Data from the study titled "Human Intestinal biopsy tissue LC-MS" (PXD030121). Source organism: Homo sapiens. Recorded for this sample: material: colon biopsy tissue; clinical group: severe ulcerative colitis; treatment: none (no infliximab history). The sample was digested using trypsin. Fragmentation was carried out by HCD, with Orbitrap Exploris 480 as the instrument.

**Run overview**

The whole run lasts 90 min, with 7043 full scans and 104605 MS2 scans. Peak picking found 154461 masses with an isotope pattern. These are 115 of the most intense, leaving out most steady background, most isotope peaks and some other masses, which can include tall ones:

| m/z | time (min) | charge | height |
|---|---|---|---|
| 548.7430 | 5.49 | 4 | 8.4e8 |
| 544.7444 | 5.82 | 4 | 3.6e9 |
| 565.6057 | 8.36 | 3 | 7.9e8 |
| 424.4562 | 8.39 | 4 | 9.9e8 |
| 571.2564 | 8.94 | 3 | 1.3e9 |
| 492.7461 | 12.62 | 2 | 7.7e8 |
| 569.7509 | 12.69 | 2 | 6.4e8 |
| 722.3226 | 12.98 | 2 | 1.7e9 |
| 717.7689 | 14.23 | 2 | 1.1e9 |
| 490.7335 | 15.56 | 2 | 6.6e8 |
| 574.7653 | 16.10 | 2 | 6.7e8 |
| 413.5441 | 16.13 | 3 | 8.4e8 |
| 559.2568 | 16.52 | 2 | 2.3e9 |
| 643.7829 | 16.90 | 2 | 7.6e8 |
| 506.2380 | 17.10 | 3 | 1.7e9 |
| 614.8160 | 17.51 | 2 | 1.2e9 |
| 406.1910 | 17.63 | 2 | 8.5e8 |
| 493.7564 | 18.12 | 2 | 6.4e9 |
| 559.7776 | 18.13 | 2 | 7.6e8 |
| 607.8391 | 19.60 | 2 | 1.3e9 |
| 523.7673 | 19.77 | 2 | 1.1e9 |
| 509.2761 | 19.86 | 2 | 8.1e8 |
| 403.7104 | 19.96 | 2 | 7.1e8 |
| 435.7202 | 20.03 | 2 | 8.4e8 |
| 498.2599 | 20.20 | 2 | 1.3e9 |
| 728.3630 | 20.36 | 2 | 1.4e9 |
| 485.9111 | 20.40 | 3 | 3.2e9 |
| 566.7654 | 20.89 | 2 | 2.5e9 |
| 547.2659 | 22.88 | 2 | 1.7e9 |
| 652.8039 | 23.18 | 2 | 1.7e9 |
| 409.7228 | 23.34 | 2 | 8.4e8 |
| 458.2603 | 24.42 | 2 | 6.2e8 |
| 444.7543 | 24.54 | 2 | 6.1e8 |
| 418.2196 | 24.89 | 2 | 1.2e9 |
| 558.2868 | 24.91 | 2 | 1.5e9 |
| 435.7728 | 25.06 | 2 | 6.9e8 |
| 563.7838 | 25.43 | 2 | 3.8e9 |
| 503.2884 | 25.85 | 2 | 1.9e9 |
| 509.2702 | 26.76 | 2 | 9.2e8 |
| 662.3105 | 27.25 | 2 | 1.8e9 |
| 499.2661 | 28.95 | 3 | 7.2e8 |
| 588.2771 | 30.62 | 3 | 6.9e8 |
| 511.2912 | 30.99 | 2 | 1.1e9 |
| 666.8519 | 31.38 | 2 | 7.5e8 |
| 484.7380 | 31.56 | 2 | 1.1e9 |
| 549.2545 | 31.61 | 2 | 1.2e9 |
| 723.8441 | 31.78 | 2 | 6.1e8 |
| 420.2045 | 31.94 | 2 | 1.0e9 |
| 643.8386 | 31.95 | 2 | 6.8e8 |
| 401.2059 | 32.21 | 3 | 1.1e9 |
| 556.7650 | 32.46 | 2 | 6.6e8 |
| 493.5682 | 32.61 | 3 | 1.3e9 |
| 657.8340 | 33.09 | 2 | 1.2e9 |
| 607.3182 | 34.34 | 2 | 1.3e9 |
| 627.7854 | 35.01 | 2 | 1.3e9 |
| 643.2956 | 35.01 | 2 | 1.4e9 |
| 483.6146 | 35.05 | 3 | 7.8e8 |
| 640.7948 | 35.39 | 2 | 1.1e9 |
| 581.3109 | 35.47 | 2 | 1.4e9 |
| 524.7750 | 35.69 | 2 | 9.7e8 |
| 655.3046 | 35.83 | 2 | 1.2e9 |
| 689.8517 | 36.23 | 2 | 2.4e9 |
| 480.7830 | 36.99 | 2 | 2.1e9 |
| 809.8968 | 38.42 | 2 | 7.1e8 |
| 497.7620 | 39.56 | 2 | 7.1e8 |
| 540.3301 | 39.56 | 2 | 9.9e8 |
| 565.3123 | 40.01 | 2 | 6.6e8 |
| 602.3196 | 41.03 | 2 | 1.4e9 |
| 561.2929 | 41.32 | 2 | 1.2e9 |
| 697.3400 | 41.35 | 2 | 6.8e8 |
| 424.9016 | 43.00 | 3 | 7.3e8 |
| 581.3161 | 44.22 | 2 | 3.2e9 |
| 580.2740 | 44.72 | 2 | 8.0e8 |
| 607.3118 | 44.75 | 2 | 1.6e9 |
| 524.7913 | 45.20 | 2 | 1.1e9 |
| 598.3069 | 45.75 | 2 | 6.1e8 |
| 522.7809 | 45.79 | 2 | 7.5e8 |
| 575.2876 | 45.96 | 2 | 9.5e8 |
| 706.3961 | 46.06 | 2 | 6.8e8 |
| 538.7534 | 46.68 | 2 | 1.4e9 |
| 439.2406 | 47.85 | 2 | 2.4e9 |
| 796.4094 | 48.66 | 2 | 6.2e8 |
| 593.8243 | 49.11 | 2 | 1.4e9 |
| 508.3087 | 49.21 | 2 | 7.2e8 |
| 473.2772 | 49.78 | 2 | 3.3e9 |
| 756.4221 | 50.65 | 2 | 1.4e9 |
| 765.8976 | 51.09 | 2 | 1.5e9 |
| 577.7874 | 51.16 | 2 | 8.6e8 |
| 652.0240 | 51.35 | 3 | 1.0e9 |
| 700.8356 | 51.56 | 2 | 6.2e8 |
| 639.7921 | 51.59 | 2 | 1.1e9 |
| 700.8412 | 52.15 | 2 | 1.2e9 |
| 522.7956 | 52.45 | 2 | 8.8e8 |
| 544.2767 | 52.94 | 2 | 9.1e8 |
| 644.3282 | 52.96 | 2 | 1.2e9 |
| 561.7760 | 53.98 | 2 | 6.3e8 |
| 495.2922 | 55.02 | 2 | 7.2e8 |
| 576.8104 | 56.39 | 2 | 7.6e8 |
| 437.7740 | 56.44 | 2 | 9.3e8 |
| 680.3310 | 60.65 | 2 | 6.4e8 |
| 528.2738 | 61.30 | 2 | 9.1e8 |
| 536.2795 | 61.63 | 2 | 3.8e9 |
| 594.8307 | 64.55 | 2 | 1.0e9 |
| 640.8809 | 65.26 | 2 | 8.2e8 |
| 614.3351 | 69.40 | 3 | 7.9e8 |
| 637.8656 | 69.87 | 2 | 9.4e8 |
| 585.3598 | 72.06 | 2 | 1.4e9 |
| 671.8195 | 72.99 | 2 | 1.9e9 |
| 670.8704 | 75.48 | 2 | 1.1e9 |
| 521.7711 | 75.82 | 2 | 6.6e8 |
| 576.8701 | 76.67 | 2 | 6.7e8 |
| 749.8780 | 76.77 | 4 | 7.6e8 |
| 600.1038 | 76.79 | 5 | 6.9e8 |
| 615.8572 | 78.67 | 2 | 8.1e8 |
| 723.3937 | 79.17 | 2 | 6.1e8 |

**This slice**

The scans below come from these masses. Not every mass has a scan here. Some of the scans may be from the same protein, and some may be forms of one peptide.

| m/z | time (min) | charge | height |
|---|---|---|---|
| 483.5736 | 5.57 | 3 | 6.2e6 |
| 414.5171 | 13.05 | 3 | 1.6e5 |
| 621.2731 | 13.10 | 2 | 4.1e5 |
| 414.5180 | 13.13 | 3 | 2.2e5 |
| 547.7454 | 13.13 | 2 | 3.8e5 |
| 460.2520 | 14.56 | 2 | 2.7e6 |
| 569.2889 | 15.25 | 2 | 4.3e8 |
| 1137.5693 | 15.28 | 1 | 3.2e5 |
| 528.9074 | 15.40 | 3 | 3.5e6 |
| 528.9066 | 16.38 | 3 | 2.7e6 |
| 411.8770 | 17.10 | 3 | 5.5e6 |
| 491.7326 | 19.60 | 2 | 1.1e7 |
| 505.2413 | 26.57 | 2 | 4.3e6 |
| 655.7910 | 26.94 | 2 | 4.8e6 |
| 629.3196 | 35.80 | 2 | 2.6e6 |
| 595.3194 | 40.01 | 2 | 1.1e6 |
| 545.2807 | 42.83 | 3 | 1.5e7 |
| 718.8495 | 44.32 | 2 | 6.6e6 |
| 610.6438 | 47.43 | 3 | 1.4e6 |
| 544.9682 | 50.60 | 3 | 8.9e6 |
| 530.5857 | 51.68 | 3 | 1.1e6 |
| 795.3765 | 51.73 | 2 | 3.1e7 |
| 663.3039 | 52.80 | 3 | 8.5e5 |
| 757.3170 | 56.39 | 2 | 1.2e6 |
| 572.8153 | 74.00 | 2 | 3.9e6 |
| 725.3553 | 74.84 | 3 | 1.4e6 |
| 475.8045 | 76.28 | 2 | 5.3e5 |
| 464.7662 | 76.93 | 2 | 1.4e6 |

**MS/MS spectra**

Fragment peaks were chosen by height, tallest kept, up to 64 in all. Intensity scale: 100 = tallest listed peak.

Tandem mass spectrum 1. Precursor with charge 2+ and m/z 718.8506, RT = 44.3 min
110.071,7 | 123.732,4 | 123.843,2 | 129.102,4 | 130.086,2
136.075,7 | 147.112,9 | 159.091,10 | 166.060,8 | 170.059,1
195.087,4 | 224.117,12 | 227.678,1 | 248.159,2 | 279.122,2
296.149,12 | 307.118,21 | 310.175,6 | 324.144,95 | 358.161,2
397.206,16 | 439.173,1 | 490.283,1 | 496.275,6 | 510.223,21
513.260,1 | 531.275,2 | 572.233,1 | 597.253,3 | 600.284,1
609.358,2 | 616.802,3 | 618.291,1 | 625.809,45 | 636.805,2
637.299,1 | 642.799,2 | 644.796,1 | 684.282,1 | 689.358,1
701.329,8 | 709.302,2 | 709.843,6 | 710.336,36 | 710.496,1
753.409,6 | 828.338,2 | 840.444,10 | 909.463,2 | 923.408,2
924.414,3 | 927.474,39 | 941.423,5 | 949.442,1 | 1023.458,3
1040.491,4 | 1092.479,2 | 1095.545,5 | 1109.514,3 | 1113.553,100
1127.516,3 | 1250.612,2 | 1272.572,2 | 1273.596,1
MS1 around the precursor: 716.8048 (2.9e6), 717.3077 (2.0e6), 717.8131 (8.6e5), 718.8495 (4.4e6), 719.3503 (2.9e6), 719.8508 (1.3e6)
Assignment: WHWSSGSLVSYK
How sure: 99%
Protein: Lithostathine-1-alpha (REG1A, P05451) (or a close relative)
Peak assignments:
m/z 110.071: imm. H
m/z 129.102: y1-H2O
m/z 130.086: y1-NH3
m/z 136.075: imm. Y
m/z 147.112: y1
m/z 159.091: imm. W
m/z 296.149: a2
m/z 310.175: y2
m/z 324.144: b2
m/z 397.206: y3
m/z 496.275: y4
m/z 510.223: b3
m/z 597.253: b4
m/z 609.358: y5
m/z 616.802: y11-H2O++
m/z 625.809: y11++
m/z 684.282: b5
m/z 709.843: parent-H2O++
m/z 710.336: parent-NH3++
m/z 753.409: y7
m/z 828.338: b7
m/z 840.444: y8
m/z 909.463: y9-H2O
m/z 923.408: b8-H2O
m/z 924.414: b8-H2O M+1
m/z 927.474: y9
m/z 941.423: b8
m/z 1040.491: b9
m/z 1095.545: y10-H2O
m/z 1109.514: b10-H2O
m/z 1113.553: y10
m/z 1127.516: b10
m/z 1250.612: y11
m/z 1272.572: b11-H2O

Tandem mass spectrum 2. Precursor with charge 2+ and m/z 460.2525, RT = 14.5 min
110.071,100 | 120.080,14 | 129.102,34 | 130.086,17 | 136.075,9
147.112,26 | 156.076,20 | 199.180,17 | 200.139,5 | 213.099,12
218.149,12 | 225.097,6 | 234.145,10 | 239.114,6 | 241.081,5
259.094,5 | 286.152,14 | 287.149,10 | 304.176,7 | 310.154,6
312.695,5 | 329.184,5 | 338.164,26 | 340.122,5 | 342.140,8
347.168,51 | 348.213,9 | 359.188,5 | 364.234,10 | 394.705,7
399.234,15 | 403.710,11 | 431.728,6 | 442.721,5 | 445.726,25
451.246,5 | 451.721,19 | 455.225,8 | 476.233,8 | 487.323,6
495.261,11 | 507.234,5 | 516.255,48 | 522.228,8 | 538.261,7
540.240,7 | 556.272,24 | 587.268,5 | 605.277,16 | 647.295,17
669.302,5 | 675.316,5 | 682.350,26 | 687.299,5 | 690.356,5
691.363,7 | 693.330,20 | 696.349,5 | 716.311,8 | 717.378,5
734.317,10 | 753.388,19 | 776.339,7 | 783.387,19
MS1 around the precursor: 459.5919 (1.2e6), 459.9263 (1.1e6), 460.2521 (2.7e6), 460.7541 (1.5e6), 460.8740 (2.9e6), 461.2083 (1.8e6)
Assignment: LLHTLEGH
How sure: 99%
Protein: Superkiller complex protein 8 (SKIC8, Q9GZS3)
Peak assignments:
m/z 110.071: imm. H
m/z 156.076: y1
m/z 199.180: a2
m/z 213.099: y2
m/z 338.164: y6-H2O++
m/z 342.140: y3
m/z 347.168: y6++
m/z 364.234: b3
m/z 394.705: y7-H2O++
m/z 403.710: y7++
m/z 451.246: parent-H2O++
m/z 455.225: y4
m/z 538.261: y5-H2O
m/z 556.272: y5
m/z 675.316: y6-H2O
m/z 693.330: y6

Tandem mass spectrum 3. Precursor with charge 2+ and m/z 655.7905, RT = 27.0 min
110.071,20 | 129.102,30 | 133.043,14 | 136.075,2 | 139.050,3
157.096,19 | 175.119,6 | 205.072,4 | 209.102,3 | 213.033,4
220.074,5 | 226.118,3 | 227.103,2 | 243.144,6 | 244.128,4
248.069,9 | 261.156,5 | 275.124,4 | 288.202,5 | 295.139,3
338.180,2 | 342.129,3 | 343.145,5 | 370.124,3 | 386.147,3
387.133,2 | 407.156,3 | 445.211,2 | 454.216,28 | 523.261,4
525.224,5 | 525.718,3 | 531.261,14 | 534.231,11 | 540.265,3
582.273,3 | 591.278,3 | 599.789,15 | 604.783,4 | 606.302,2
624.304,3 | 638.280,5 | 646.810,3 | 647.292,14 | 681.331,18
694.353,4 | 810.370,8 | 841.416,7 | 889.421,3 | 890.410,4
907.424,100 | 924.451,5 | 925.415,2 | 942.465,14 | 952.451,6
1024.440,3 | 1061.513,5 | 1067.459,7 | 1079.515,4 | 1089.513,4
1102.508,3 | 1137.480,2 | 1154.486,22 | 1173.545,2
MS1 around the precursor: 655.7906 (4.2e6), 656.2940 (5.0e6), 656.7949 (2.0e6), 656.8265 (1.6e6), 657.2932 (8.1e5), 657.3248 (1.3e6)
Assignment: (+43.01)-ISC(+57.02)PEGTNAYR
How sure: 85%
Protein: Lithostathine-1-alpha (REG1A, P05451) (or a close relative)
Peak assignments:
m/z 129.102: a1
m/z 133.043: imm. C(cam)
m/z 136.075: imm. Y
m/z 157.096: b1
m/z 175.119: y1
m/z 220.074: int(SC(+57.02)-CO)
m/z 226.118: b2-H2O
m/z 227.103: int(PE)
m/z 244.128: b2
m/z 248.069: int(SC(+57.02))
m/z 338.180: y2
m/z 386.147: b3-H2O
m/z 387.133: int(C(+57.02)PE)
m/z 445.211: y8-H2O++
m/z 454.216: y8++
m/z 523.261: y4
m/z 525.224: y9-H2O++
m/z 525.718: y9-NH3++
m/z 534.231: y9++
m/z 606.302: y5-H2O
m/z 624.304: y5
m/z 681.331: y6
m/z 810.370: y7
m/z 889.421: y8-H2O
m/z 907.424: y8
m/z 1067.459: y9
m/z 1154.486: y10

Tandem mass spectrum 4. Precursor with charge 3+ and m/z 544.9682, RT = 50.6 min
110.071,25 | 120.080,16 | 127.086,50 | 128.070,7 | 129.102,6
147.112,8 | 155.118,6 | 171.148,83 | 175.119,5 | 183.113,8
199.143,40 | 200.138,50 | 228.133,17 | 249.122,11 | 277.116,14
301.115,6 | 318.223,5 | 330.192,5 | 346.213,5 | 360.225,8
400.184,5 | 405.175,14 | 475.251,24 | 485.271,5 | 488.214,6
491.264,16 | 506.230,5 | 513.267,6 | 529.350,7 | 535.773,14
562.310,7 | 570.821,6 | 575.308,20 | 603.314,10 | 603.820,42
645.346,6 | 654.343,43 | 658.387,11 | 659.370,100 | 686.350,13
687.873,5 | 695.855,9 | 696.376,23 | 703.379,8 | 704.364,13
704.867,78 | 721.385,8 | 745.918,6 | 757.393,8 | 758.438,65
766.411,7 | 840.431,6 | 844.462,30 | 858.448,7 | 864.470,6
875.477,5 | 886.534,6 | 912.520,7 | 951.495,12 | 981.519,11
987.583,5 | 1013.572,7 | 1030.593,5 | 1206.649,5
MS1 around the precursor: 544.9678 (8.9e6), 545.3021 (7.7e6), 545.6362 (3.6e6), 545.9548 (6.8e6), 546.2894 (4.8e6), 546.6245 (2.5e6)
Assignment: VVFEQTK(+43.01)VIADNVK
How sure: 90%
Protein: Triosephosphate isomerase (TPI1, P60174)
Peak assignments:
m/z 120.080: imm. F
m/z 129.102: y1-H2O
m/z 147.112: y1
m/z 171.148: a2
m/z 199.143: b2
m/z 249.122: int(FE-CO)
m/z 277.116: int(FE)
m/z 301.115: int(ADN)
m/z 318.223: a3
m/z 330.192: y6++
m/z 346.213: b3
m/z 360.225: y3
m/z 400.184: int(ADNV)
m/z 405.175: int(FEQ)
m/z 475.251: b4
m/z 570.821: b10-H2O++
m/z 603.314: b5
m/z 659.370: y6
m/z 686.350: b6-H2O
m/z 704.364: b6
m/z 758.438: y7
m/z 858.448: b7-NH3
m/z 875.477: b7
m/z 912.520: y8-NH3
m/z 1013.572: y9-NH3
m/z 1030.593: y9

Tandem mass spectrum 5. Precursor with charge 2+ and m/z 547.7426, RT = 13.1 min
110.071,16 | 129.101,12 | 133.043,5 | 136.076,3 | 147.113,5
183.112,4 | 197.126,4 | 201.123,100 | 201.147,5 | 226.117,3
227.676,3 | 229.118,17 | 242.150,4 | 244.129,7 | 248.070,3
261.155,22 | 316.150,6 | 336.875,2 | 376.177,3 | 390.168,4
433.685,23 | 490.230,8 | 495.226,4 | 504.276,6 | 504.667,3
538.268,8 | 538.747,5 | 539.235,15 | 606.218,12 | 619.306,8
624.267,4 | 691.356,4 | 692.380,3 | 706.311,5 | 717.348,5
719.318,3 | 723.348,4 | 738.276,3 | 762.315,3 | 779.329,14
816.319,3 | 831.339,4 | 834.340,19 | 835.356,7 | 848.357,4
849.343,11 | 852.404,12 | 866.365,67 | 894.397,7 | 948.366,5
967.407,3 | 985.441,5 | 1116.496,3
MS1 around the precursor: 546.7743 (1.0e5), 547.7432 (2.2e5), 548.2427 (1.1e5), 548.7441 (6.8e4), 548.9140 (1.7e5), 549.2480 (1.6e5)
Assignment: DISC(+57.02)DKDNK
How sure: 99%
Protein: Cathelicidin antimicrobial peptide (CAMP, P49913)
Peak assignments:
m/z 129.101: y1-H2O
m/z 133.043: imm. C(cam)
m/z 147.113: y1
m/z 201.123: a2
m/z 229.118: b2
m/z 244.129: y2-NH3
m/z 248.070: int(SC(+57.02))
m/z 261.155: y2
m/z 316.150: b3
m/z 376.177: y3
m/z 390.168: y6++
m/z 433.685: y7++
m/z 490.230: y8++
m/z 504.276: y4
m/z 538.747: parent-H2O++
m/z 539.235: parent-NH3++
m/z 619.306: y5
m/z 762.315: y6-NH3
m/z 779.329: y6
m/z 816.319: b7-H2O
m/z 834.340: b7
m/z 848.357: y7-H2O
m/z 849.343: y7-NH3
m/z 866.365: y7
m/z 948.366: b8

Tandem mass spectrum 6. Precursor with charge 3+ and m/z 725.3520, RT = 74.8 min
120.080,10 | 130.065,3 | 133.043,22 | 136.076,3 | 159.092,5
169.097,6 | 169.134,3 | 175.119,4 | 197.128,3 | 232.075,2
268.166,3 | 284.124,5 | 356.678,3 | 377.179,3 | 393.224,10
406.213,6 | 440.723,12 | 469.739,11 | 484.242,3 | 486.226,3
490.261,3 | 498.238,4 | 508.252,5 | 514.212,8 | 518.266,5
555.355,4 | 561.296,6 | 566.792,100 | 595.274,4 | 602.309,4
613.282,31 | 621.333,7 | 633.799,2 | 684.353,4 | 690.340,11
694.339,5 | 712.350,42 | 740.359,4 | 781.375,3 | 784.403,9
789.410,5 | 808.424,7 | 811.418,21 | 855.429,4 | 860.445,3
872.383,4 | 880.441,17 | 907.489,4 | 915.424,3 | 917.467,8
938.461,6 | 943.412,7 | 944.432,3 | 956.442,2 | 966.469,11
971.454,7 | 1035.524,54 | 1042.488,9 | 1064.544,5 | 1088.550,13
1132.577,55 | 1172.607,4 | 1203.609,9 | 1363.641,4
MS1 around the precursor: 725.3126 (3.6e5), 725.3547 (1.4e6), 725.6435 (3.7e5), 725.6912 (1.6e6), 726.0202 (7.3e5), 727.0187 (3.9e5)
Assignment: VPADTEVVC(+57.02)APPT(-18.01)AYIDFAR
How sure: 90%
Protein: Triosephosphate isomerase (TPI1, P60174)
Peak assignments:
m/z 120.080: imm. F
m/z 133.043: imm. C(cam)
m/z 136.076: imm. Y
m/z 169.097: int(PA)
m/z 169.134: a2
m/z 175.119: y1
m/z 197.128: b2
m/z 232.075: int(C(+57.02)A)
m/z 268.166: b3
m/z 284.124: int(PAD)
m/z 393.224: y3
m/z 469.739: y8++
m/z 484.242: b5
m/z 508.252: y4
m/z 514.212: int(PADTE)
m/z 518.266: y9++
m/z 566.792: y10++
m/z 595.274: b6-H2O
m/z 602.309: y11++
m/z 613.282: b6
m/z 621.333: y5
m/z 684.353: a7
m/z 694.339: b7-H2O
m/z 712.350: b7
m/z 784.403: y6
m/z 811.418: b8
m/z 855.429: y7
m/z 938.461: y8
m/z 971.454: b9
m/z 1035.524: y9
m/z 1042.488: b10
m/z 1132.577: y10
m/z 1203.609: y11
m/z 1363.641: y12

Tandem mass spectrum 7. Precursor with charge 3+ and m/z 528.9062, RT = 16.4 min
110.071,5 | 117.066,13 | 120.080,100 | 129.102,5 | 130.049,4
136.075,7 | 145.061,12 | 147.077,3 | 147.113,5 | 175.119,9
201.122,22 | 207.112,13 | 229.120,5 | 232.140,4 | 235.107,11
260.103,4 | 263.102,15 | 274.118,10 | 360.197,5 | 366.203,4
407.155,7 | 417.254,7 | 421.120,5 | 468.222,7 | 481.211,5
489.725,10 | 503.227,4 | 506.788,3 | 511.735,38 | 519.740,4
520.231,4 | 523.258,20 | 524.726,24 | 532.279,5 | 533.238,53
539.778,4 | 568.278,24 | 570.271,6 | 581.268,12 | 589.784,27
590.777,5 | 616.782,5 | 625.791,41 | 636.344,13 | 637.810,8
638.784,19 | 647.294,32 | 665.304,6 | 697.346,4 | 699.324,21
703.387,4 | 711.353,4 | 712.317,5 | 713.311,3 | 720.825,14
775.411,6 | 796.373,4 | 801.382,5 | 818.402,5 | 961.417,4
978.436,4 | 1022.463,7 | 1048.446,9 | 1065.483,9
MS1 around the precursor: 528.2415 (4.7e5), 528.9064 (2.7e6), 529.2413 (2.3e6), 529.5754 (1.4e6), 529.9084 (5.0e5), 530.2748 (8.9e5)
Assignment: GSFDISC(+57.02)DK(+43.01)DNKR
How sure: 90%
Protein: Cathelicidin antimicrobial peptide (CAMP, P49913)
Peak assignments:
m/z 117.066: a2
m/z 120.080: imm. F
m/z 145.061: b2
m/z 175.119: y1
m/z 201.122: int(IS)
m/z 207.112: int(SF-CO)
m/z 235.107: int(SF)
m/z 263.102: int(FD)
m/z 274.118: b3-H2O
m/z 407.155: b4
m/z 417.254: y3
m/z 481.211: y7-NH3++
m/z 489.725: y7++
m/z 520.231: b5
m/z 524.726: y8-NH3++
m/z 532.279: y4
m/z 533.238: y8++
m/z 581.268: y9-NH3++
m/z 589.784: y9++
m/z 638.784: y10-NH3++
m/z 647.294: y10++
m/z 703.387: y5
m/z 712.317: y11-NH3++
m/z 720.825: y11++
m/z 801.382: y6-NH3
m/z 818.402: y6
m/z 961.417: y7-NH3
m/z 978.436: y7
m/z 1048.446: y8-NH3
m/z 1065.483: y8

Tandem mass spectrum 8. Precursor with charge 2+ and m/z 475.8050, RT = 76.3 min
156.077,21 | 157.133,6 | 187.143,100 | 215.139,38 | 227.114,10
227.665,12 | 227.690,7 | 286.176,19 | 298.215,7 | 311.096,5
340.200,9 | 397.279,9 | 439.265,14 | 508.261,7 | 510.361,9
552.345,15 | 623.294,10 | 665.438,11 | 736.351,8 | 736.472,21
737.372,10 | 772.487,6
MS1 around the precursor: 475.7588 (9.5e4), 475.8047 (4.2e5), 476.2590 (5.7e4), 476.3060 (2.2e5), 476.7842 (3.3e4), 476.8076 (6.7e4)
Assignment: TLALLVLAH
How sure: 99%
Protein: Golgi phosphoprotein 3-like (GOLPH3L, Q9H4A5)
Peak assignments:
m/z 156.077: y1
m/z 187.143: a2
m/z 215.139: b2
m/z 227.114: y2
m/z 286.176: b3
m/z 298.215: int(LAL)
m/z 340.200: y3
m/z 397.279: int(ALLV)
m/z 439.265: y4
m/z 552.345: y5
m/z 665.438: y6
m/z 736.472: y7

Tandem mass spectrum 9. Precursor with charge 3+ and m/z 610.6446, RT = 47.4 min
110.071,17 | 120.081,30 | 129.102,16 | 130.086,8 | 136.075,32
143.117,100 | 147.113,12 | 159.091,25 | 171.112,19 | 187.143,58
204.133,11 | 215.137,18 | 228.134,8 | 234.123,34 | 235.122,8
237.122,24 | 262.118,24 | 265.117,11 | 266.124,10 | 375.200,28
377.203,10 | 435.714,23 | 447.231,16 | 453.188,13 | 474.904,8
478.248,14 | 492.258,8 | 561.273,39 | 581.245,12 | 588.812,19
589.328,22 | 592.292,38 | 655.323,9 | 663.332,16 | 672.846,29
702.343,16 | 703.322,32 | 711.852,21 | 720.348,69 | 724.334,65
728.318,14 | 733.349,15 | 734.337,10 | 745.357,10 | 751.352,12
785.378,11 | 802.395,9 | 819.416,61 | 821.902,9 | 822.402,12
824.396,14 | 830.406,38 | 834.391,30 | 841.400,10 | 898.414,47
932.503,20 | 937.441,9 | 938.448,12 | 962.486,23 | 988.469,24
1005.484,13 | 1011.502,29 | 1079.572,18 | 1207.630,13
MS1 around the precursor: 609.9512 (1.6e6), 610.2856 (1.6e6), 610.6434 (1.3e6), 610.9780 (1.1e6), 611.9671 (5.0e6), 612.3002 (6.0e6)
Assignment: GIWEHQFLVQNTTEK
How sure: 99%
Protein: Serpin B10 (SERPINB10, P48595)
Peak assignments:
m/z 110.071: imm. H
m/z 120.081: imm. F
m/z 129.102: y1-H2O
m/z 130.086: y1-NH3
m/z 143.117: a2
m/z 147.113: y1
m/z 159.091: imm. W
m/z 171.112: b2
m/z 228.134: int(VQ)
m/z 266.124: int(HQ)
m/z 377.203: y3
m/z 453.188: int(WEH)
m/z 478.248: y4
m/z 581.245: int(WEHQ)
m/z 592.292: y5
m/z 672.846: y11++
m/z 702.343: y6-H2O
m/z 703.322: y6-NH3
m/z 720.348: y6
m/z 733.349: b6-H2O
m/z 751.352: b6
m/z 802.395: y7-NH3
m/z 819.416: y7
m/z 821.902: y13-NH3++
m/z 822.402: y13-NH3++ M+1
m/z 830.406: y13++
m/z 898.414: b7
m/z 932.503: y8
m/z 1011.502: b8
m/z 1079.572: y9
m/z 1207.630: y10

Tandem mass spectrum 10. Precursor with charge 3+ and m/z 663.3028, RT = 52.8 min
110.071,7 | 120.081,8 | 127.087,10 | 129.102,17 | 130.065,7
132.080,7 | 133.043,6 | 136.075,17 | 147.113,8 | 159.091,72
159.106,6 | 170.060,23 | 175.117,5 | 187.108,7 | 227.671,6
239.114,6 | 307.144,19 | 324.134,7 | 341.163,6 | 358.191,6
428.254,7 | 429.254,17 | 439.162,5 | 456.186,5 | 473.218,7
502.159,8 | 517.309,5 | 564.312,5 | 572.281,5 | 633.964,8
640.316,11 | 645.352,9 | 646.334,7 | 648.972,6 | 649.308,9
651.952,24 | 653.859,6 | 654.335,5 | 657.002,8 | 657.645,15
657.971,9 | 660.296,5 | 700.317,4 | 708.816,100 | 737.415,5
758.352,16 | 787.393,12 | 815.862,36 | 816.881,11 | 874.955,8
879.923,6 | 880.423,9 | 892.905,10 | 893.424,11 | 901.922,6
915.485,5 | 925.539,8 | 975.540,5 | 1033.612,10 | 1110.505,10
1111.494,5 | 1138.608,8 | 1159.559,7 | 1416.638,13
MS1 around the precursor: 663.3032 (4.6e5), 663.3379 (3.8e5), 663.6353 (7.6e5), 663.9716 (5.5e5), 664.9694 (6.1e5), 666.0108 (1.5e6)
Assignment: WK(+43.01)DVPC(+57.02)EDKFSFVC(+57.02)K
How sure: 85%
Protein: Lithostathine-1-alpha (REG1A, P05451)
Peak assignments:
m/z 120.081: imm. F
m/z 129.102: y1-H2O
m/z 133.043: imm. C(cam)
m/z 147.113: y1
m/z 159.091: imm. W
m/z 307.144: y2
m/z 341.163: b2-NH3
m/z 358.191: b2
m/z 456.186: b3-NH3
m/z 473.218: b3
m/z 572.281: b4
m/z 640.316: y5
m/z 657.645: parent-NH3+++
m/z 660.296: y10++
m/z 700.317: y11-NH3++
m/z 708.816: y11++
m/z 758.352: y12++
m/z 787.393: y6
m/z 815.862: y13++
m/z 892.905: y14-NH3++
m/z 915.485: y7
m/z 1159.559: y9
m/z 1416.638: y11

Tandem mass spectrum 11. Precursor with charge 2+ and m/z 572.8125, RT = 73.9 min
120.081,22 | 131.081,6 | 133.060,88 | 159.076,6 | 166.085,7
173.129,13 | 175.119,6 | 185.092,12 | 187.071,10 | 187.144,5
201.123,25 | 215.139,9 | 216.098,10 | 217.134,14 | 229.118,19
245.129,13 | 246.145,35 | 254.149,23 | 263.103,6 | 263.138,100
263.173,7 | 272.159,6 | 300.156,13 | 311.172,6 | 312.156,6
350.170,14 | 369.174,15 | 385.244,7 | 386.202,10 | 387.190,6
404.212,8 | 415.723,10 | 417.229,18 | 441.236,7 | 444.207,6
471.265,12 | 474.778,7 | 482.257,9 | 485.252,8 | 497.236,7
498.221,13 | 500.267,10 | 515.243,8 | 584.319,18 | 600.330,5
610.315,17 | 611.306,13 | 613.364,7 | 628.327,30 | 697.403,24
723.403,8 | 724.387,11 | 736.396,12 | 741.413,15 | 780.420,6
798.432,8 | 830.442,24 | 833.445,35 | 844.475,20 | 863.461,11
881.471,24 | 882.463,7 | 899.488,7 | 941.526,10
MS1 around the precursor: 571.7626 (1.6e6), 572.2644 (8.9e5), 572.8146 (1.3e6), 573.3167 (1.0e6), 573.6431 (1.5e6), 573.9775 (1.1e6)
Assignment: QSLGELIGTLN
How sure: 99%
Protein: Triosephosphate isomerase (TPI1, P60174)
Peak assignments:
m/z 131.081: int(GT-CO)
m/z 133.060: y1
m/z 159.076: int(GT)
m/z 173.129: int(SL-CO)
m/z 187.071: int(GE)
m/z 187.144: int(TL-CO)
m/z 201.123: int(SL)
m/z 215.139: int(TL)
m/z 216.098: b2
m/z 229.118: y2-NH3
m/z 246.145: y2
m/z 254.149: int(IGT-H2O)
m/z 272.159: int(IGT)
m/z 300.156: int(LGE)
m/z 311.172: b3-H2O
m/z 312.156: b3-NH3
m/z 369.174: b4-NH3
m/z 385.244: int(LIGT)
m/z 386.202: b4
m/z 387.190: y4-NH3
m/z 404.212: y4
m/z 497.236: b5-H2O
m/z 498.221: b5-NH3
m/z 500.267: y5-NH3
m/z 515.243: b5
m/z 600.330: a6
m/z 610.315: b6-H2O
m/z 611.306: b6-NH3
m/z 628.327: b6
m/z 723.403: b7-H2O
m/z 724.387: b7-NH3
m/z 741.413: b7
m/z 780.420: b8-H2O
m/z 798.432: b8
m/z 881.471: b9-H2O
m/z 882.463: b9-NH3
m/z 899.488: b9

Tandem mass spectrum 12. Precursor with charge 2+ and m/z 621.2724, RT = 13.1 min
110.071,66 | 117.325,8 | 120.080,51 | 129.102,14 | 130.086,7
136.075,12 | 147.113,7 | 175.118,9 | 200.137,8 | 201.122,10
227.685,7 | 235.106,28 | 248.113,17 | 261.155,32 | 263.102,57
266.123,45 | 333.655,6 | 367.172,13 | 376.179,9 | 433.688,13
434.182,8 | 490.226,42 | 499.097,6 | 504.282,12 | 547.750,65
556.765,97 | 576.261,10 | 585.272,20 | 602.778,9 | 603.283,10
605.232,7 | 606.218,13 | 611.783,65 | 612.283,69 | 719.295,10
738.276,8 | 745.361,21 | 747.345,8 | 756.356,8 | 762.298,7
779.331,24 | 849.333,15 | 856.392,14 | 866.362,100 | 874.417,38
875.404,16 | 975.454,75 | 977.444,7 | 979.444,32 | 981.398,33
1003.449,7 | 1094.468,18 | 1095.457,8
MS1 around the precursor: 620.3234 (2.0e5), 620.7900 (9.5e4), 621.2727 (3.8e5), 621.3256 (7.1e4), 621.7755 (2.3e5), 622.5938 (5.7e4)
Relative to scan 5, the neutral mass is about 147.06 Da heavier. Shared peaks include scan 5's y1, y2, y4, y6 and y8++. Moved by the same mass: that scan's b2 to 376.179 (b3 here), b7 to 981.398 (b8 here).
Assignment: FDISC(+57.02)DKDNK
How sure: 99%
Protein: Cathelicidin antimicrobial peptide (CAMP, P49913)
Peak assignments:
m/z 120.080: imm. F
m/z 129.102: y1-H2O
m/z 130.086: y1-NH3
m/z 147.113: y1
m/z 201.122: int(IS)
m/z 235.106: a2
m/z 261.155: y2
m/z 263.102: b2
m/z 376.179: b3
m/z 433.688: b7++
m/z 490.226: y8++
m/z 504.282: y4
m/z 547.750: y9++
m/z 605.232: b5-H2O
m/z 612.283: parent-H2O++
m/z 738.276: b6
m/z 762.298: y6-NH3
m/z 779.331: y6
m/z 849.333: b7-NH3
m/z 866.362: b7
m/z 979.444: y8
m/z 981.398: b8
m/z 1094.468: y9
m/z 1095.457: b9

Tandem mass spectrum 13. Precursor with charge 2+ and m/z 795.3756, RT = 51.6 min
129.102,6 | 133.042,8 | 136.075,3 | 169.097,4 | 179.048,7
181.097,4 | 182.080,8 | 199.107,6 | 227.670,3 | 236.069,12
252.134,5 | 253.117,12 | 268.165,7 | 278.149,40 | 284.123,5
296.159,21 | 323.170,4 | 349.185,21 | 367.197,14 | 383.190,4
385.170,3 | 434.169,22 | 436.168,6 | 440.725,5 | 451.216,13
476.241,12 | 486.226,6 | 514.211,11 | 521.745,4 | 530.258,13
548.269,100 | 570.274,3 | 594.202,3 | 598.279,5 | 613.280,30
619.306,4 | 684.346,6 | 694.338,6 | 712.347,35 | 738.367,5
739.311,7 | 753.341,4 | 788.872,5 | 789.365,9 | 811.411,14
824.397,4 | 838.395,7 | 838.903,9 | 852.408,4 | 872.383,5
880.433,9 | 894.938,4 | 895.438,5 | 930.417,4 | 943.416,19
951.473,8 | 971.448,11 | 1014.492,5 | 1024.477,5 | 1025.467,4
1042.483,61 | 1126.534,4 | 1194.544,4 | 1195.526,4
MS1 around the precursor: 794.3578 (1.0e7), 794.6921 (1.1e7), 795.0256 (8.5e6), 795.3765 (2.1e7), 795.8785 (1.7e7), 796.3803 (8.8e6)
Against scan 6, the neutral mass is about 584.30 Da lighter. The peaks in common include that scan's b3, b6, b7, b8, b9 and b10. Moved by the same mass: scan 6's y9 to 451.216 (y4 here), y10 to 548.269 (y5 here), y11 to 619.306 (y6 here).
Assignment: VPADTEVVC(+57.02)APPTAY
How sure: 99%
Protein: Triosephosphate isomerase (TPI1, P60174)
Peak assignments:
m/z 133.042: imm. C(cam)
m/z 136.075: imm. Y
m/z 169.097: int(PA)
m/z 181.097: int(PT-H2O)
m/z 182.080: y1
m/z 199.107: int(PT)
m/z 253.117: y2
m/z 268.165: b3
m/z 278.149: int(PPT-H2O)
m/z 284.123: int(PAD)
m/z 296.159: int(PPT)
m/z 367.197: int(APPT)
m/z 383.190: b4
m/z 385.170: int(PADT)
m/z 451.216: y4
m/z 514.211: int(PADTE)
m/z 530.258: y5-H2O
m/z 548.269: y5
m/z 613.280: b6
m/z 619.306: y6
m/z 694.338: b7-H2O
m/z 712.347: b7
m/z 811.411: b8
m/z 971.448: b9
m/z 1014.492: a10
m/z 1024.477: b10-H2O
m/z 1042.483: b10

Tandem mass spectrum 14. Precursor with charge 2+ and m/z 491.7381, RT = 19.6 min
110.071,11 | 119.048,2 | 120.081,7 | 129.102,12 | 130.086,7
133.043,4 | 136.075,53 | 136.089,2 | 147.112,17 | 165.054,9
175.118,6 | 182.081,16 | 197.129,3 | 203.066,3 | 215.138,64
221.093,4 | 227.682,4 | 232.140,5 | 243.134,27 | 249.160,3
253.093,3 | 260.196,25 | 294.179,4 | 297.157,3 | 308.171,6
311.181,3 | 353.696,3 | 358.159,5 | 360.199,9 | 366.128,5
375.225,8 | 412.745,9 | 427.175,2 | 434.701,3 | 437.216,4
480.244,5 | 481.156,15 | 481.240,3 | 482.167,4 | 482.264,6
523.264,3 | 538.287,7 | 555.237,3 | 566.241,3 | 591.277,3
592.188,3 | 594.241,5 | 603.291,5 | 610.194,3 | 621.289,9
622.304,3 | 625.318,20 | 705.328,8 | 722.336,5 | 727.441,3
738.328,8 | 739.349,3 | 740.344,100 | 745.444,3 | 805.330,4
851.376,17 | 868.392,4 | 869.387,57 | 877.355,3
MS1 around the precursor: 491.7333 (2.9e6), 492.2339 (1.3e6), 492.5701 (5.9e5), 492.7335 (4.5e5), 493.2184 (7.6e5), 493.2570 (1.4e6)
Assignment: LEDSYDLK
How sure: 99%
Protein: Serpin B10 (SERPINB10, P48595)
Peak assignments:
m/z 129.102: y1-H2O
m/z 130.086: y1-NH3
m/z 136.075: imm. Y
m/z 147.112: y1
m/z 203.066: int(DS)
m/z 215.138: a2
m/z 243.134: b2
m/z 260.196: y2
m/z 358.159: b3
m/z 366.128: int(DSY)
m/z 375.225: y3
m/z 481.156: int(DSYD)
m/z 538.287: y4
m/z 625.318: y5
m/z 722.336: y6-H2O
m/z 740.344: y6
m/z 851.376: y7-H2O
m/z 869.387: y7

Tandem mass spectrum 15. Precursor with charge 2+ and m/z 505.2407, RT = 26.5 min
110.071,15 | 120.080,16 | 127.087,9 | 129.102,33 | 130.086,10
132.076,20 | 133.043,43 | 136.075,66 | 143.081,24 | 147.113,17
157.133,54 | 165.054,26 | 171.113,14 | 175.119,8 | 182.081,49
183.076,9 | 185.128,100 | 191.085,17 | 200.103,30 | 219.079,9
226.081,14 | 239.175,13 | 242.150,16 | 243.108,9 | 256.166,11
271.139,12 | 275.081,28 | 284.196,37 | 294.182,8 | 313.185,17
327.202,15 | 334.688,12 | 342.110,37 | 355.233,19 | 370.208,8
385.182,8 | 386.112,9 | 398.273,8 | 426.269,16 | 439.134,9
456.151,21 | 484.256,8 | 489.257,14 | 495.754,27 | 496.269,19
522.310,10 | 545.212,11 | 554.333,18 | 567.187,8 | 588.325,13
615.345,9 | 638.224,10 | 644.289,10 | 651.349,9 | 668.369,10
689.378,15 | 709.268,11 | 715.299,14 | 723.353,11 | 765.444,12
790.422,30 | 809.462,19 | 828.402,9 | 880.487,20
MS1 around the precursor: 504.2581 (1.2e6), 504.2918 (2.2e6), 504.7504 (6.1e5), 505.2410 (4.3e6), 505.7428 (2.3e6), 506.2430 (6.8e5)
Assignment: IAVAAQNC(+57.02)Y
How sure: 99%
Protein: Triosephosphate isomerase (TPI1, P60174)
Peak assignments:
m/z 133.043: imm. C(cam)
m/z 136.075: imm. Y
m/z 157.133: a2
m/z 182.081: y1
m/z 185.128: b2
m/z 242.150: int(AVA)
m/z 271.139: int(AAQ)
m/z 284.196: b3
m/z 313.185: int(AVAA)
m/z 342.110: y2
m/z 355.233: b4
m/z 370.208: int(VAAQ)
m/z 385.182: int(AAQN)
m/z 398.273: a5
m/z 426.269: b5
m/z 456.151: y3
m/z 554.333: b6
m/z 567.187: y4-NH3
m/z 638.224: y5-NH3
m/z 651.349: b7-NH3
m/z 668.369: b7
m/z 828.402: b8

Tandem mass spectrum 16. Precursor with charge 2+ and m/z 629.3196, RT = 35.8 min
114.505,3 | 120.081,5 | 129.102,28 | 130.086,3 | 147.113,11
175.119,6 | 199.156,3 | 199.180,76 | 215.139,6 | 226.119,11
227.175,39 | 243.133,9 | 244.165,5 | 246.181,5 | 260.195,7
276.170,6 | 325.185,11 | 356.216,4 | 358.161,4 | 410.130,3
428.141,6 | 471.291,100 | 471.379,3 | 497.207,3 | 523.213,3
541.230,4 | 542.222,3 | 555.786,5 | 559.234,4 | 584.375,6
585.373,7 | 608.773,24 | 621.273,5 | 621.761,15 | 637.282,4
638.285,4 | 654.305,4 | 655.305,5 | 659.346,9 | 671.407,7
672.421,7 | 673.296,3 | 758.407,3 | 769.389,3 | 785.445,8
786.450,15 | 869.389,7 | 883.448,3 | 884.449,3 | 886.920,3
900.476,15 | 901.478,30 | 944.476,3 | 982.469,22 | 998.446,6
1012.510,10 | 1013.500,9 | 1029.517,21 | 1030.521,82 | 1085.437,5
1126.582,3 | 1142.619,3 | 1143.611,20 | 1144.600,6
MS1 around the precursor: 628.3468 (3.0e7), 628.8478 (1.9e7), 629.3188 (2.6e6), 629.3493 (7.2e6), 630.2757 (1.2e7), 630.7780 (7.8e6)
Compared with scan 14, this peptide measures about 275.16 Da heavier. Recurring here: scan 14's y1, y2 and y7.
Assignment: FKLEDSYDLK
How sure: 90%
Protein: Serpin B10 (SERPINB10, P48595)
Peak assignments:
m/z 120.081: imm. F
m/z 129.102: y1-H2O
m/z 130.086: y1-NH3
m/z 147.113: y1
m/z 260.195: y2
m/z 276.170: b2
m/z 555.786: y9++
m/z 869.389: y7
m/z 982.469: y8
m/z 998.446: b8
Likely also present: ILEDNSIPQVK (2+), giving b2 227.175, y2 246.181, b3 356.216, y4 471.291, y5 584.375, y6 671.407, y7 785.445, y8 900.476, y9 1029.517

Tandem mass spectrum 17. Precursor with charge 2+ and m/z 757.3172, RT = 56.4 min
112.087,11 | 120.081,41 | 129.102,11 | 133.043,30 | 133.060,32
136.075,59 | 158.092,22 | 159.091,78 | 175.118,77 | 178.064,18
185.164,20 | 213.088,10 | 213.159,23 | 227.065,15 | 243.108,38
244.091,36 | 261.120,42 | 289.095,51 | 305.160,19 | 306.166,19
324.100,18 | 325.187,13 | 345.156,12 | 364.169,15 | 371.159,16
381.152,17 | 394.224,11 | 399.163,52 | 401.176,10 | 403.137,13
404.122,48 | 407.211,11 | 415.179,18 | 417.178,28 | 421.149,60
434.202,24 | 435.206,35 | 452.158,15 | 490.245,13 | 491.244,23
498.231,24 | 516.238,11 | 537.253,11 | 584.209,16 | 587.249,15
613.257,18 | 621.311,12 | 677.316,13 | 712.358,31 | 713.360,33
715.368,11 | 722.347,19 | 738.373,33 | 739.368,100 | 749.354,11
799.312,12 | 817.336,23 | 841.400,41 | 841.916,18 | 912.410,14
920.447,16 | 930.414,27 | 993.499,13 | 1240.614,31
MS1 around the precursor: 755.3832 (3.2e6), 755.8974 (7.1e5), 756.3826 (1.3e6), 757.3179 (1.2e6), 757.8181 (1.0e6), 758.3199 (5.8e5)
Assignment: ETWVDADLYC(+57.02)QN
How sure: 99%
Protein: Lithostathine-1-alpha (REG1A, P05451) (or a close relative)
Peak assignments:
m/z 133.043: imm. C(cam)
m/z 133.060: y1
m/z 136.075: imm. Y
m/z 159.091: imm. W
m/z 213.088: b2-H2O
m/z 243.108: y2-H2O
m/z 244.091: y2-NH3
m/z 261.120: y2
m/z 399.163: b3-H2O
m/z 403.137: y3-H2O
m/z 404.122: y3-NH3
m/z 415.179: int(DADL)
m/z 417.178: b3
m/z 421.149: y3
m/z 452.158: int(YC(+57.02)Q)
m/z 498.231: b4-H2O
m/z 516.238: b4
m/z 584.209: y4
m/z 613.257: b5-H2O
m/z 799.312: b7-H2O
m/z 817.336: b7
m/z 912.410: b8-H2O
m/z 930.414: b8

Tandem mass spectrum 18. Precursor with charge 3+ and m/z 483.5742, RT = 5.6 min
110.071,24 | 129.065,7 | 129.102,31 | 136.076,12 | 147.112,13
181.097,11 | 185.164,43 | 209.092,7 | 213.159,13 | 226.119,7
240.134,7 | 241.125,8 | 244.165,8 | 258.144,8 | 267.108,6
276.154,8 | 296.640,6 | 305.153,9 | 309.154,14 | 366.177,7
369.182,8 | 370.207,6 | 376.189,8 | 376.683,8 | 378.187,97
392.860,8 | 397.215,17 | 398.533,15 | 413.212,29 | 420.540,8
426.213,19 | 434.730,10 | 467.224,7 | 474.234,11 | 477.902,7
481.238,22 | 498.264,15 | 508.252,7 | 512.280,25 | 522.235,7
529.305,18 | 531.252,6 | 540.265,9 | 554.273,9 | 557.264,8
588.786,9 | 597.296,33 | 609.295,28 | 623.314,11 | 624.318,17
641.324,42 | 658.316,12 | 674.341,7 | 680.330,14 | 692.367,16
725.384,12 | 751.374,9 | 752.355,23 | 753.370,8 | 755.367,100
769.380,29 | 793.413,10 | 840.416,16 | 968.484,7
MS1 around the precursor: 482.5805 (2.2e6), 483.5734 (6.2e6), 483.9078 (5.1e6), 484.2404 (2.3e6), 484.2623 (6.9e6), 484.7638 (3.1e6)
Assignment: TAT(-18.01)PQQAQEVHEK
How sure: 60%
Lower-ranked matches: T(-18.01)ATPQQAQEVHEK (confidence 30%)
Positional isomers that this scan does not fully resolve.
Protein: Triosephosphate isomerase (TPI1, P60174)
Peak assignments under the best match:
m/z 110.071: imm. H
m/z 129.102: y1-H2O
m/z 147.112: y1
m/z 258.144: y2-H2O
m/z 276.154: y2
m/z 309.154: int(T(-18.01)PQ)
m/z 366.177: int(EVH)
m/z 376.189: y6-H2O++
m/z 376.683: y6-NH3++
m/z 398.533: y10+++
m/z 413.212: y3
m/z 426.213: y11+++
m/z 477.902: parent-NH3+++
m/z 481.238: b5
m/z 512.280: y4
m/z 588.786: y10-NH3++
m/z 597.296: y10++
m/z 609.295: b6
m/z 623.314: y5-H2O
m/z 641.324: y5
m/z 674.341: y12++
m/z 680.330: b7
m/z 751.374: y6-H2O
m/z 752.355: y6-NH3
m/z 769.380: y6
m/z 840.416: y7
m/z 968.484: y8

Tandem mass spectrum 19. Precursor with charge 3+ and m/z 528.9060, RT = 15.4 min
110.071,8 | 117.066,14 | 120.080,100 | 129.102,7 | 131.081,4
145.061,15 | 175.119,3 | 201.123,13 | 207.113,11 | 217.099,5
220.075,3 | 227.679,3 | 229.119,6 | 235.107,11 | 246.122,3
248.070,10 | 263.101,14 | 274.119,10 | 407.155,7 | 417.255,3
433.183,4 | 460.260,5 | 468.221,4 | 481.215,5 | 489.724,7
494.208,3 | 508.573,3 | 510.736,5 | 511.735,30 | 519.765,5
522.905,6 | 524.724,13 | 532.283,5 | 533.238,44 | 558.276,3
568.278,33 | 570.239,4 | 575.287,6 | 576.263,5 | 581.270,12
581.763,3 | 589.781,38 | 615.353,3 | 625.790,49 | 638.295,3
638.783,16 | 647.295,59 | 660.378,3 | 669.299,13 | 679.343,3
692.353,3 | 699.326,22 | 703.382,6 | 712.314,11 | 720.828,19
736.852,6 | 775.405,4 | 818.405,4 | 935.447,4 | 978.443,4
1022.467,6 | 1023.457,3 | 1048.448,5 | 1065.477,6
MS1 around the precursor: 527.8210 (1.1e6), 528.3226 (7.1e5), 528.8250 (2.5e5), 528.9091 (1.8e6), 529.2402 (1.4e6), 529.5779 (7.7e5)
Same precursor as scan 7. A modification may sit on another residue here, which would move the fragments between the two sites. The peaks in common include scan 7's y6, y7, y7++, y8, y8++, y9++, y10++ and y11++.
Assignment: GSFDISC(+57.02)DKDNK(+43.01)R
How sure: 70%
Lower-ranked matches: GSFDISC(+57.02)DK(+43.01)DNKR (confidence 15%)
Positional isomers that this scan does not fully resolve.
Protein: Cathelicidin antimicrobial peptide (CAMP, P49913)
Peak assignments under the best match:
m/z 117.066: a2
m/z 120.080: imm. F
m/z 145.061: b2
m/z 175.119: y1
m/z 201.123: int(IS)
m/z 207.113: int(SF-CO)
m/z 220.075: int(SC(+57.02)-CO)
m/z 229.119: int(DI)
m/z 235.107: int(SF)
m/z 248.070: int(SC(+57.02))
m/z 263.101: int(FD)
m/z 274.119: b3-H2O
m/z 407.155: b4
m/z 460.260: y3
m/z 481.215: y7-NH3++
m/z 489.724: y7++
m/z 522.905: parent-H2O+++
m/z 524.724: y8-NH3++
m/z 533.238: y8++
m/z 575.287: y4
m/z 581.270: y9-NH3++
m/z 589.781: y9++
m/z 638.295: y10-H2O++
m/z 638.783: y10-NH3++
m/z 647.295: y10++
m/z 703.382: y5
m/z 712.314: y11-NH3++
m/z 720.828: y11++
m/z 818.405: y6
m/z 978.443: y7
m/z 1048.448: y8-NH3
m/z 1065.477: y8

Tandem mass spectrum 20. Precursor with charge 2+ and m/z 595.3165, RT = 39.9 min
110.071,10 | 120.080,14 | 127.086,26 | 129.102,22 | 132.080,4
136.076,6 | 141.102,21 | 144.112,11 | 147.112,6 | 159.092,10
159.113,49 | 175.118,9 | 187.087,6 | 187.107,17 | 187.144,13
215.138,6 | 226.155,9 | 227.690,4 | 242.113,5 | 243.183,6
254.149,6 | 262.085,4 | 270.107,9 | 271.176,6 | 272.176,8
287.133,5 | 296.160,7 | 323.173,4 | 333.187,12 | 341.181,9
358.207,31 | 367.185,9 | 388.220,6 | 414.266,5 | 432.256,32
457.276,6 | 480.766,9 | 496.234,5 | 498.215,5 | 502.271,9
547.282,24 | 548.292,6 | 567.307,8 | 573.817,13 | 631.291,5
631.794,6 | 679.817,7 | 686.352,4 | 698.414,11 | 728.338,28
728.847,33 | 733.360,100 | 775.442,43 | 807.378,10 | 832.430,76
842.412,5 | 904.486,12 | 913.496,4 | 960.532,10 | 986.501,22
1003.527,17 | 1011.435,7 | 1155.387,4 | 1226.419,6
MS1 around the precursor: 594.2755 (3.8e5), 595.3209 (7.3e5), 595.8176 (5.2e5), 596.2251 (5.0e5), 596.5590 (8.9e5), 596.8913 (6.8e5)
Assignment: SVK(+43.01)VWDVGTR
How sure: 90%
Protein: Superkiller complex protein 8 (SKIC8, Q9GZS3)
Peak assignments:
m/z 159.092: imm. W
m/z 159.113: a2
m/z 175.118: y1
m/z 187.107: b2
m/z 243.183: int(VK(+43.01)-CO)
m/z 271.176: int(VK(+43.01))
m/z 333.187: y3
m/z 341.181: b3-NH3
m/z 358.207: b3
m/z 367.185: y6++
m/z 432.256: y4
m/z 457.276: b4
m/z 502.271: y8++
m/z 547.282: y5
m/z 733.360: y6
m/z 832.430: y7
m/z 986.501: y8-NH3
m/z 1003.527: y8

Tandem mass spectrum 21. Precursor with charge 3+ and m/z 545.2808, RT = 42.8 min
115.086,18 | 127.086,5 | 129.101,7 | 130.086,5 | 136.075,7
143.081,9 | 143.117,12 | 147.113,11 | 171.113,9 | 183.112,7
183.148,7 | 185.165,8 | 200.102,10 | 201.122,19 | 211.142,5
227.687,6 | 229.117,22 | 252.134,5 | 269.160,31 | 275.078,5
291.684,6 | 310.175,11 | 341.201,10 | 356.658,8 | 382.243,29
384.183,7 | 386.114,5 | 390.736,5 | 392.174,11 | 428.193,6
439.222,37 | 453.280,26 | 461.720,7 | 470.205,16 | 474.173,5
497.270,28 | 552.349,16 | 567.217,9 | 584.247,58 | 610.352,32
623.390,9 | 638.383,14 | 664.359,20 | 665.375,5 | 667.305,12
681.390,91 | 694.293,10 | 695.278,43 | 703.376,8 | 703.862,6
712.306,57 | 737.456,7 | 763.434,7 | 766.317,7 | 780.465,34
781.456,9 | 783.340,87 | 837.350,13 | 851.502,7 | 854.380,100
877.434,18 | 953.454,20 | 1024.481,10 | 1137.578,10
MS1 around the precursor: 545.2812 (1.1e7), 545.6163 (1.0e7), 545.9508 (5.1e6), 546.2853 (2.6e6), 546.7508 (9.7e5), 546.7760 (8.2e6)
Assignment: LDPK(+43.01)IAVAAQNC(+57.02)YK
How sure: 85%
Protein: Triosephosphate isomerase (TPI1, P60174)
Peak assignments:
m/z 115.086: int(AA-CO)
m/z 129.101: y1-H2O
m/z 130.086: y1-NH3
m/z 136.075: imm. Y
m/z 143.081: int(AA)
m/z 143.117: int(AV-CO)
m/z 147.113: y1
m/z 171.113: int(AV)
m/z 200.102: int(AQ)
m/z 201.122: a2
m/z 229.117: b2
m/z 269.160: int(PK(+43.01))
m/z 275.078: int(NC(+57.02))
m/z 310.175: y2
m/z 341.201: b6++
m/z 356.658: y5++
m/z 382.243: int(PK(+43.01)I)
m/z 390.736: b7++
m/z 392.174: y6++
m/z 453.280: int(PK(+43.01)IA)
m/z 470.205: y3
m/z 474.173: int(AQNC(+57.02))
m/z 497.270: b4
m/z 552.349: int(PK(+43.01)IAV)
m/z 567.217: y4-NH3
m/z 584.247: y4
m/z 610.352: b5
m/z 664.359: b6-NH3
m/z 681.390: b6
m/z 695.278: y5-NH3
m/z 703.376: y12++
m/z 712.306: y5
m/z 763.434: b7-NH3
m/z 766.317: y6-NH3
m/z 780.465: b7
m/z 783.340: y6
m/z 837.350: y7-NH3
m/z 851.502: b8
m/z 854.380: y7
m/z 953.454: y8
m/z 1024.481: y9
m/z 1137.578: y10

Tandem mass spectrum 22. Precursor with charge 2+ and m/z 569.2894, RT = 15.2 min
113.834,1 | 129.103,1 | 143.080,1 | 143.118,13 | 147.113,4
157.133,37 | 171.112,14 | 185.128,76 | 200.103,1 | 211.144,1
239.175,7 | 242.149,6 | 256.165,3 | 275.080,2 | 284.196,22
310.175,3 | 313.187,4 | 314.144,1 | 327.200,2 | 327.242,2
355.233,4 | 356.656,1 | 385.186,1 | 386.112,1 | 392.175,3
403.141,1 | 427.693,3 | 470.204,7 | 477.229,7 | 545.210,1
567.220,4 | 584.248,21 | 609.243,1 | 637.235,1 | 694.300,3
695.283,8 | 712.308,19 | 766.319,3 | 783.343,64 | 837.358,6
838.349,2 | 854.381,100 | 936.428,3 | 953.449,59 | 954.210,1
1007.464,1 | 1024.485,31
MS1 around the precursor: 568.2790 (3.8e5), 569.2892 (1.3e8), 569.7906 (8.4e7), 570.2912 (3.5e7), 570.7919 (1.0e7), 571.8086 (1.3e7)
Against scan 15, this peptide measures about 128.10 Da heavier. The peaks in common include that scan's b2, b3 and b4. Moved by the same mass: scan 15's y1 to 310.175 (y2 here), y2 to 470.204 (y3 here), y3 to 584.248 (y4 here).
Assignment: IAVAAQNC(+57.02)YK
How sure: 99%
Protein: Triosephosphate isomerase (TPI1, P60174)
Peak assignments:
m/z 129.103: y1-H2O
m/z 143.080: int(AA)
m/z 143.118: int(AV-CO)
m/z 147.113: y1
m/z 157.133: a2
m/z 171.112: int(AV)
m/z 185.128: b2
m/z 200.103: int(AQ)
m/z 242.149: int(AVA)
m/z 275.080: int(NC(+57.02))
m/z 284.196: b3
m/z 310.175: y2
m/z 313.187: int(AVAA)
m/z 314.144: int(AQN)
m/z 355.233: b4
m/z 356.656: y5++
m/z 392.175: y6++
m/z 403.141: int(QNC(+57.02))
m/z 427.693: y7++
m/z 470.204: y3
m/z 477.229: y8++
m/z 567.220: y4-NH3
m/z 584.248: y4
m/z 695.283: y5-NH3
m/z 712.308: y5
m/z 766.319: y6-NH3
m/z 783.343: y6
m/z 837.358: y7-NH3
m/z 854.381: y7
m/z 936.428: y8-NH3
m/z 953.449: y8
m/z 1007.464: y9-NH3
m/z 1024.485: y9

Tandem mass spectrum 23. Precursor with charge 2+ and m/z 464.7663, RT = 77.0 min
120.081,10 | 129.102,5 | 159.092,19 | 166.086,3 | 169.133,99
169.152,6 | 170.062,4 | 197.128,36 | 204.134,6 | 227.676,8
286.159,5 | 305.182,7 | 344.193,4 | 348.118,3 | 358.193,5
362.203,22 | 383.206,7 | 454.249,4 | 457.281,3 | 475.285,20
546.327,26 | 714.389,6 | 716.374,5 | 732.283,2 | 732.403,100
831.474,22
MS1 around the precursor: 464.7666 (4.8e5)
Assignment: PVWAIGTGK
How sure: 99%
Protein: Triosephosphate isomerase (TPI1, P60174)
Peak assignments:
m/z 129.102: y1-H2O
m/z 159.092: imm. W
m/z 169.133: a2
m/z 197.128: b2
m/z 204.134: y2
m/z 305.182: y3
m/z 344.193: y4-H2O
m/z 358.193: y7-NH3++
m/z 362.203: y4
m/z 383.206: b3
m/z 454.249: b4
m/z 457.281: y5-H2O
m/z 475.285: y5
m/z 546.327: y6
m/z 714.389: y7-H2O
m/z 732.403: y7
m/z 831.474: y8

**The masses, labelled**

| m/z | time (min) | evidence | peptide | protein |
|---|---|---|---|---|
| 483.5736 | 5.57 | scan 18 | TAT(-18.01)PQQAQEVHEK (site uncertain) | TPI1 |
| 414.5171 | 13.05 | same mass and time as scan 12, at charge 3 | FDISC(+57.02)DKDNK | CAMP |
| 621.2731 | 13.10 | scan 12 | FDISC(+57.02)DKDNK | CAMP |
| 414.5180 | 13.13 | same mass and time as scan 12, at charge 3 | FDISC(+57.02)DKDNK | CAMP |
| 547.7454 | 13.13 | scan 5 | DISC(+57.02)DKDNK | CAMP |
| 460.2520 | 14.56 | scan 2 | LLHTLEGH | SKIC8 |
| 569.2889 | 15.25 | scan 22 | IAVAAQNC(+57.02)YK | TPI1 |
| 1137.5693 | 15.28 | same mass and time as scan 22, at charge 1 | IAVAAQNC(+57.02)YK | TPI1 |
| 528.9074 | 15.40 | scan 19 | GSFDISC(+57.02)DKDNK(+43.01)R (site uncertain) | CAMP |
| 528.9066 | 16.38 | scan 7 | GSFDISC(+57.02)DK(+43.01)DNKR | CAMP |
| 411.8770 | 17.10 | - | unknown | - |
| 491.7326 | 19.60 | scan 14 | LEDSYDLK | SERPINB10 |
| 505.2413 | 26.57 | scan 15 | IAVAAQNC(+57.02)Y | TPI1 |
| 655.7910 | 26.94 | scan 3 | (+43.01)-ISC(+57.02)PEGTNAYR | REG1A (or a close relative) |
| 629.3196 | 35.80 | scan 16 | FKLEDSYDLK | SERPINB10 |
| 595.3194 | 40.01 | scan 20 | SVK(+43.01)VWDVGTR | SKIC8 |
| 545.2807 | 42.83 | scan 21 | LDPK(+43.01)IAVAAQNC(+57.02)YK | TPI1 |
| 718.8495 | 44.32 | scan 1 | WHWSSGSLVSYK | REG1A (or a close relative) |
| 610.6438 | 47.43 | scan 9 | GIWEHQFLVQNTTEK | SERPINB10 |
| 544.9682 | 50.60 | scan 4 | VVFEQTK(+43.01)VIADNVK | TPI1 |
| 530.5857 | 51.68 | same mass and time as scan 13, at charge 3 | VPADTEVVC(+57.02)APPTAY | TPI1 |
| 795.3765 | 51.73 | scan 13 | VPADTEVVC(+57.02)APPTAY | TPI1 |
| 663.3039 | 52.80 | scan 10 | WK(+43.01)DVPC(+57.02)EDKFSFVC(+57.02)K | REG1A |
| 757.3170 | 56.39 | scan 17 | ETWVDADLYC(+57.02)QN | REG1A (or a close relative) |
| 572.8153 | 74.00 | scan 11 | QSLGELIGTLN | TPI1 |
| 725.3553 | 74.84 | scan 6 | VPADTEVVC(+57.02)APPT(-18.01)AYIDFAR | TPI1 |
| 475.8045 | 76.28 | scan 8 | TLALLVLAH | GOLPH3L |
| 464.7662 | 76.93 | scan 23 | PVWAIGTGK | TPI1 |

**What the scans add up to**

- Scans 1, 3, 10 and 17: 4 peptides of Lithostathine-1-alpha (REG1A, P05451). These scans cover residues 34-44, 55-66, 111-122 and 149-163 of its 166 residues. 3 of the peptides could also come from a close relative.
- Scans 2 and 20: 2 peptides of Superkiller complex protein 8 (SKIC8, Q9GZS3). These scans cover residues 182-189 and 255-264 of its 305 residues.
- Scans 4, 6, 11, 13, 15, 18, 21, 22 and 23: 9 peptides of Triosephosphate isomerase (TPI1, P60174). These scans cover residues 20-30, 34-53, 56-69, 143-156 and 167-188 of its 249 residues.
- Scans 5, 7, 12 and 19: 3 peptides of Cathelicidin antimicrobial peptide (CAMP, P49913). These scans cover residues 119-131 of its 170 residues.
- Scans 9, 14 and 16: 3 peptides of Serpin B10 (SERPINB10, P48595). These scans cover residues 191-205 and 294-303 of its 397 residues.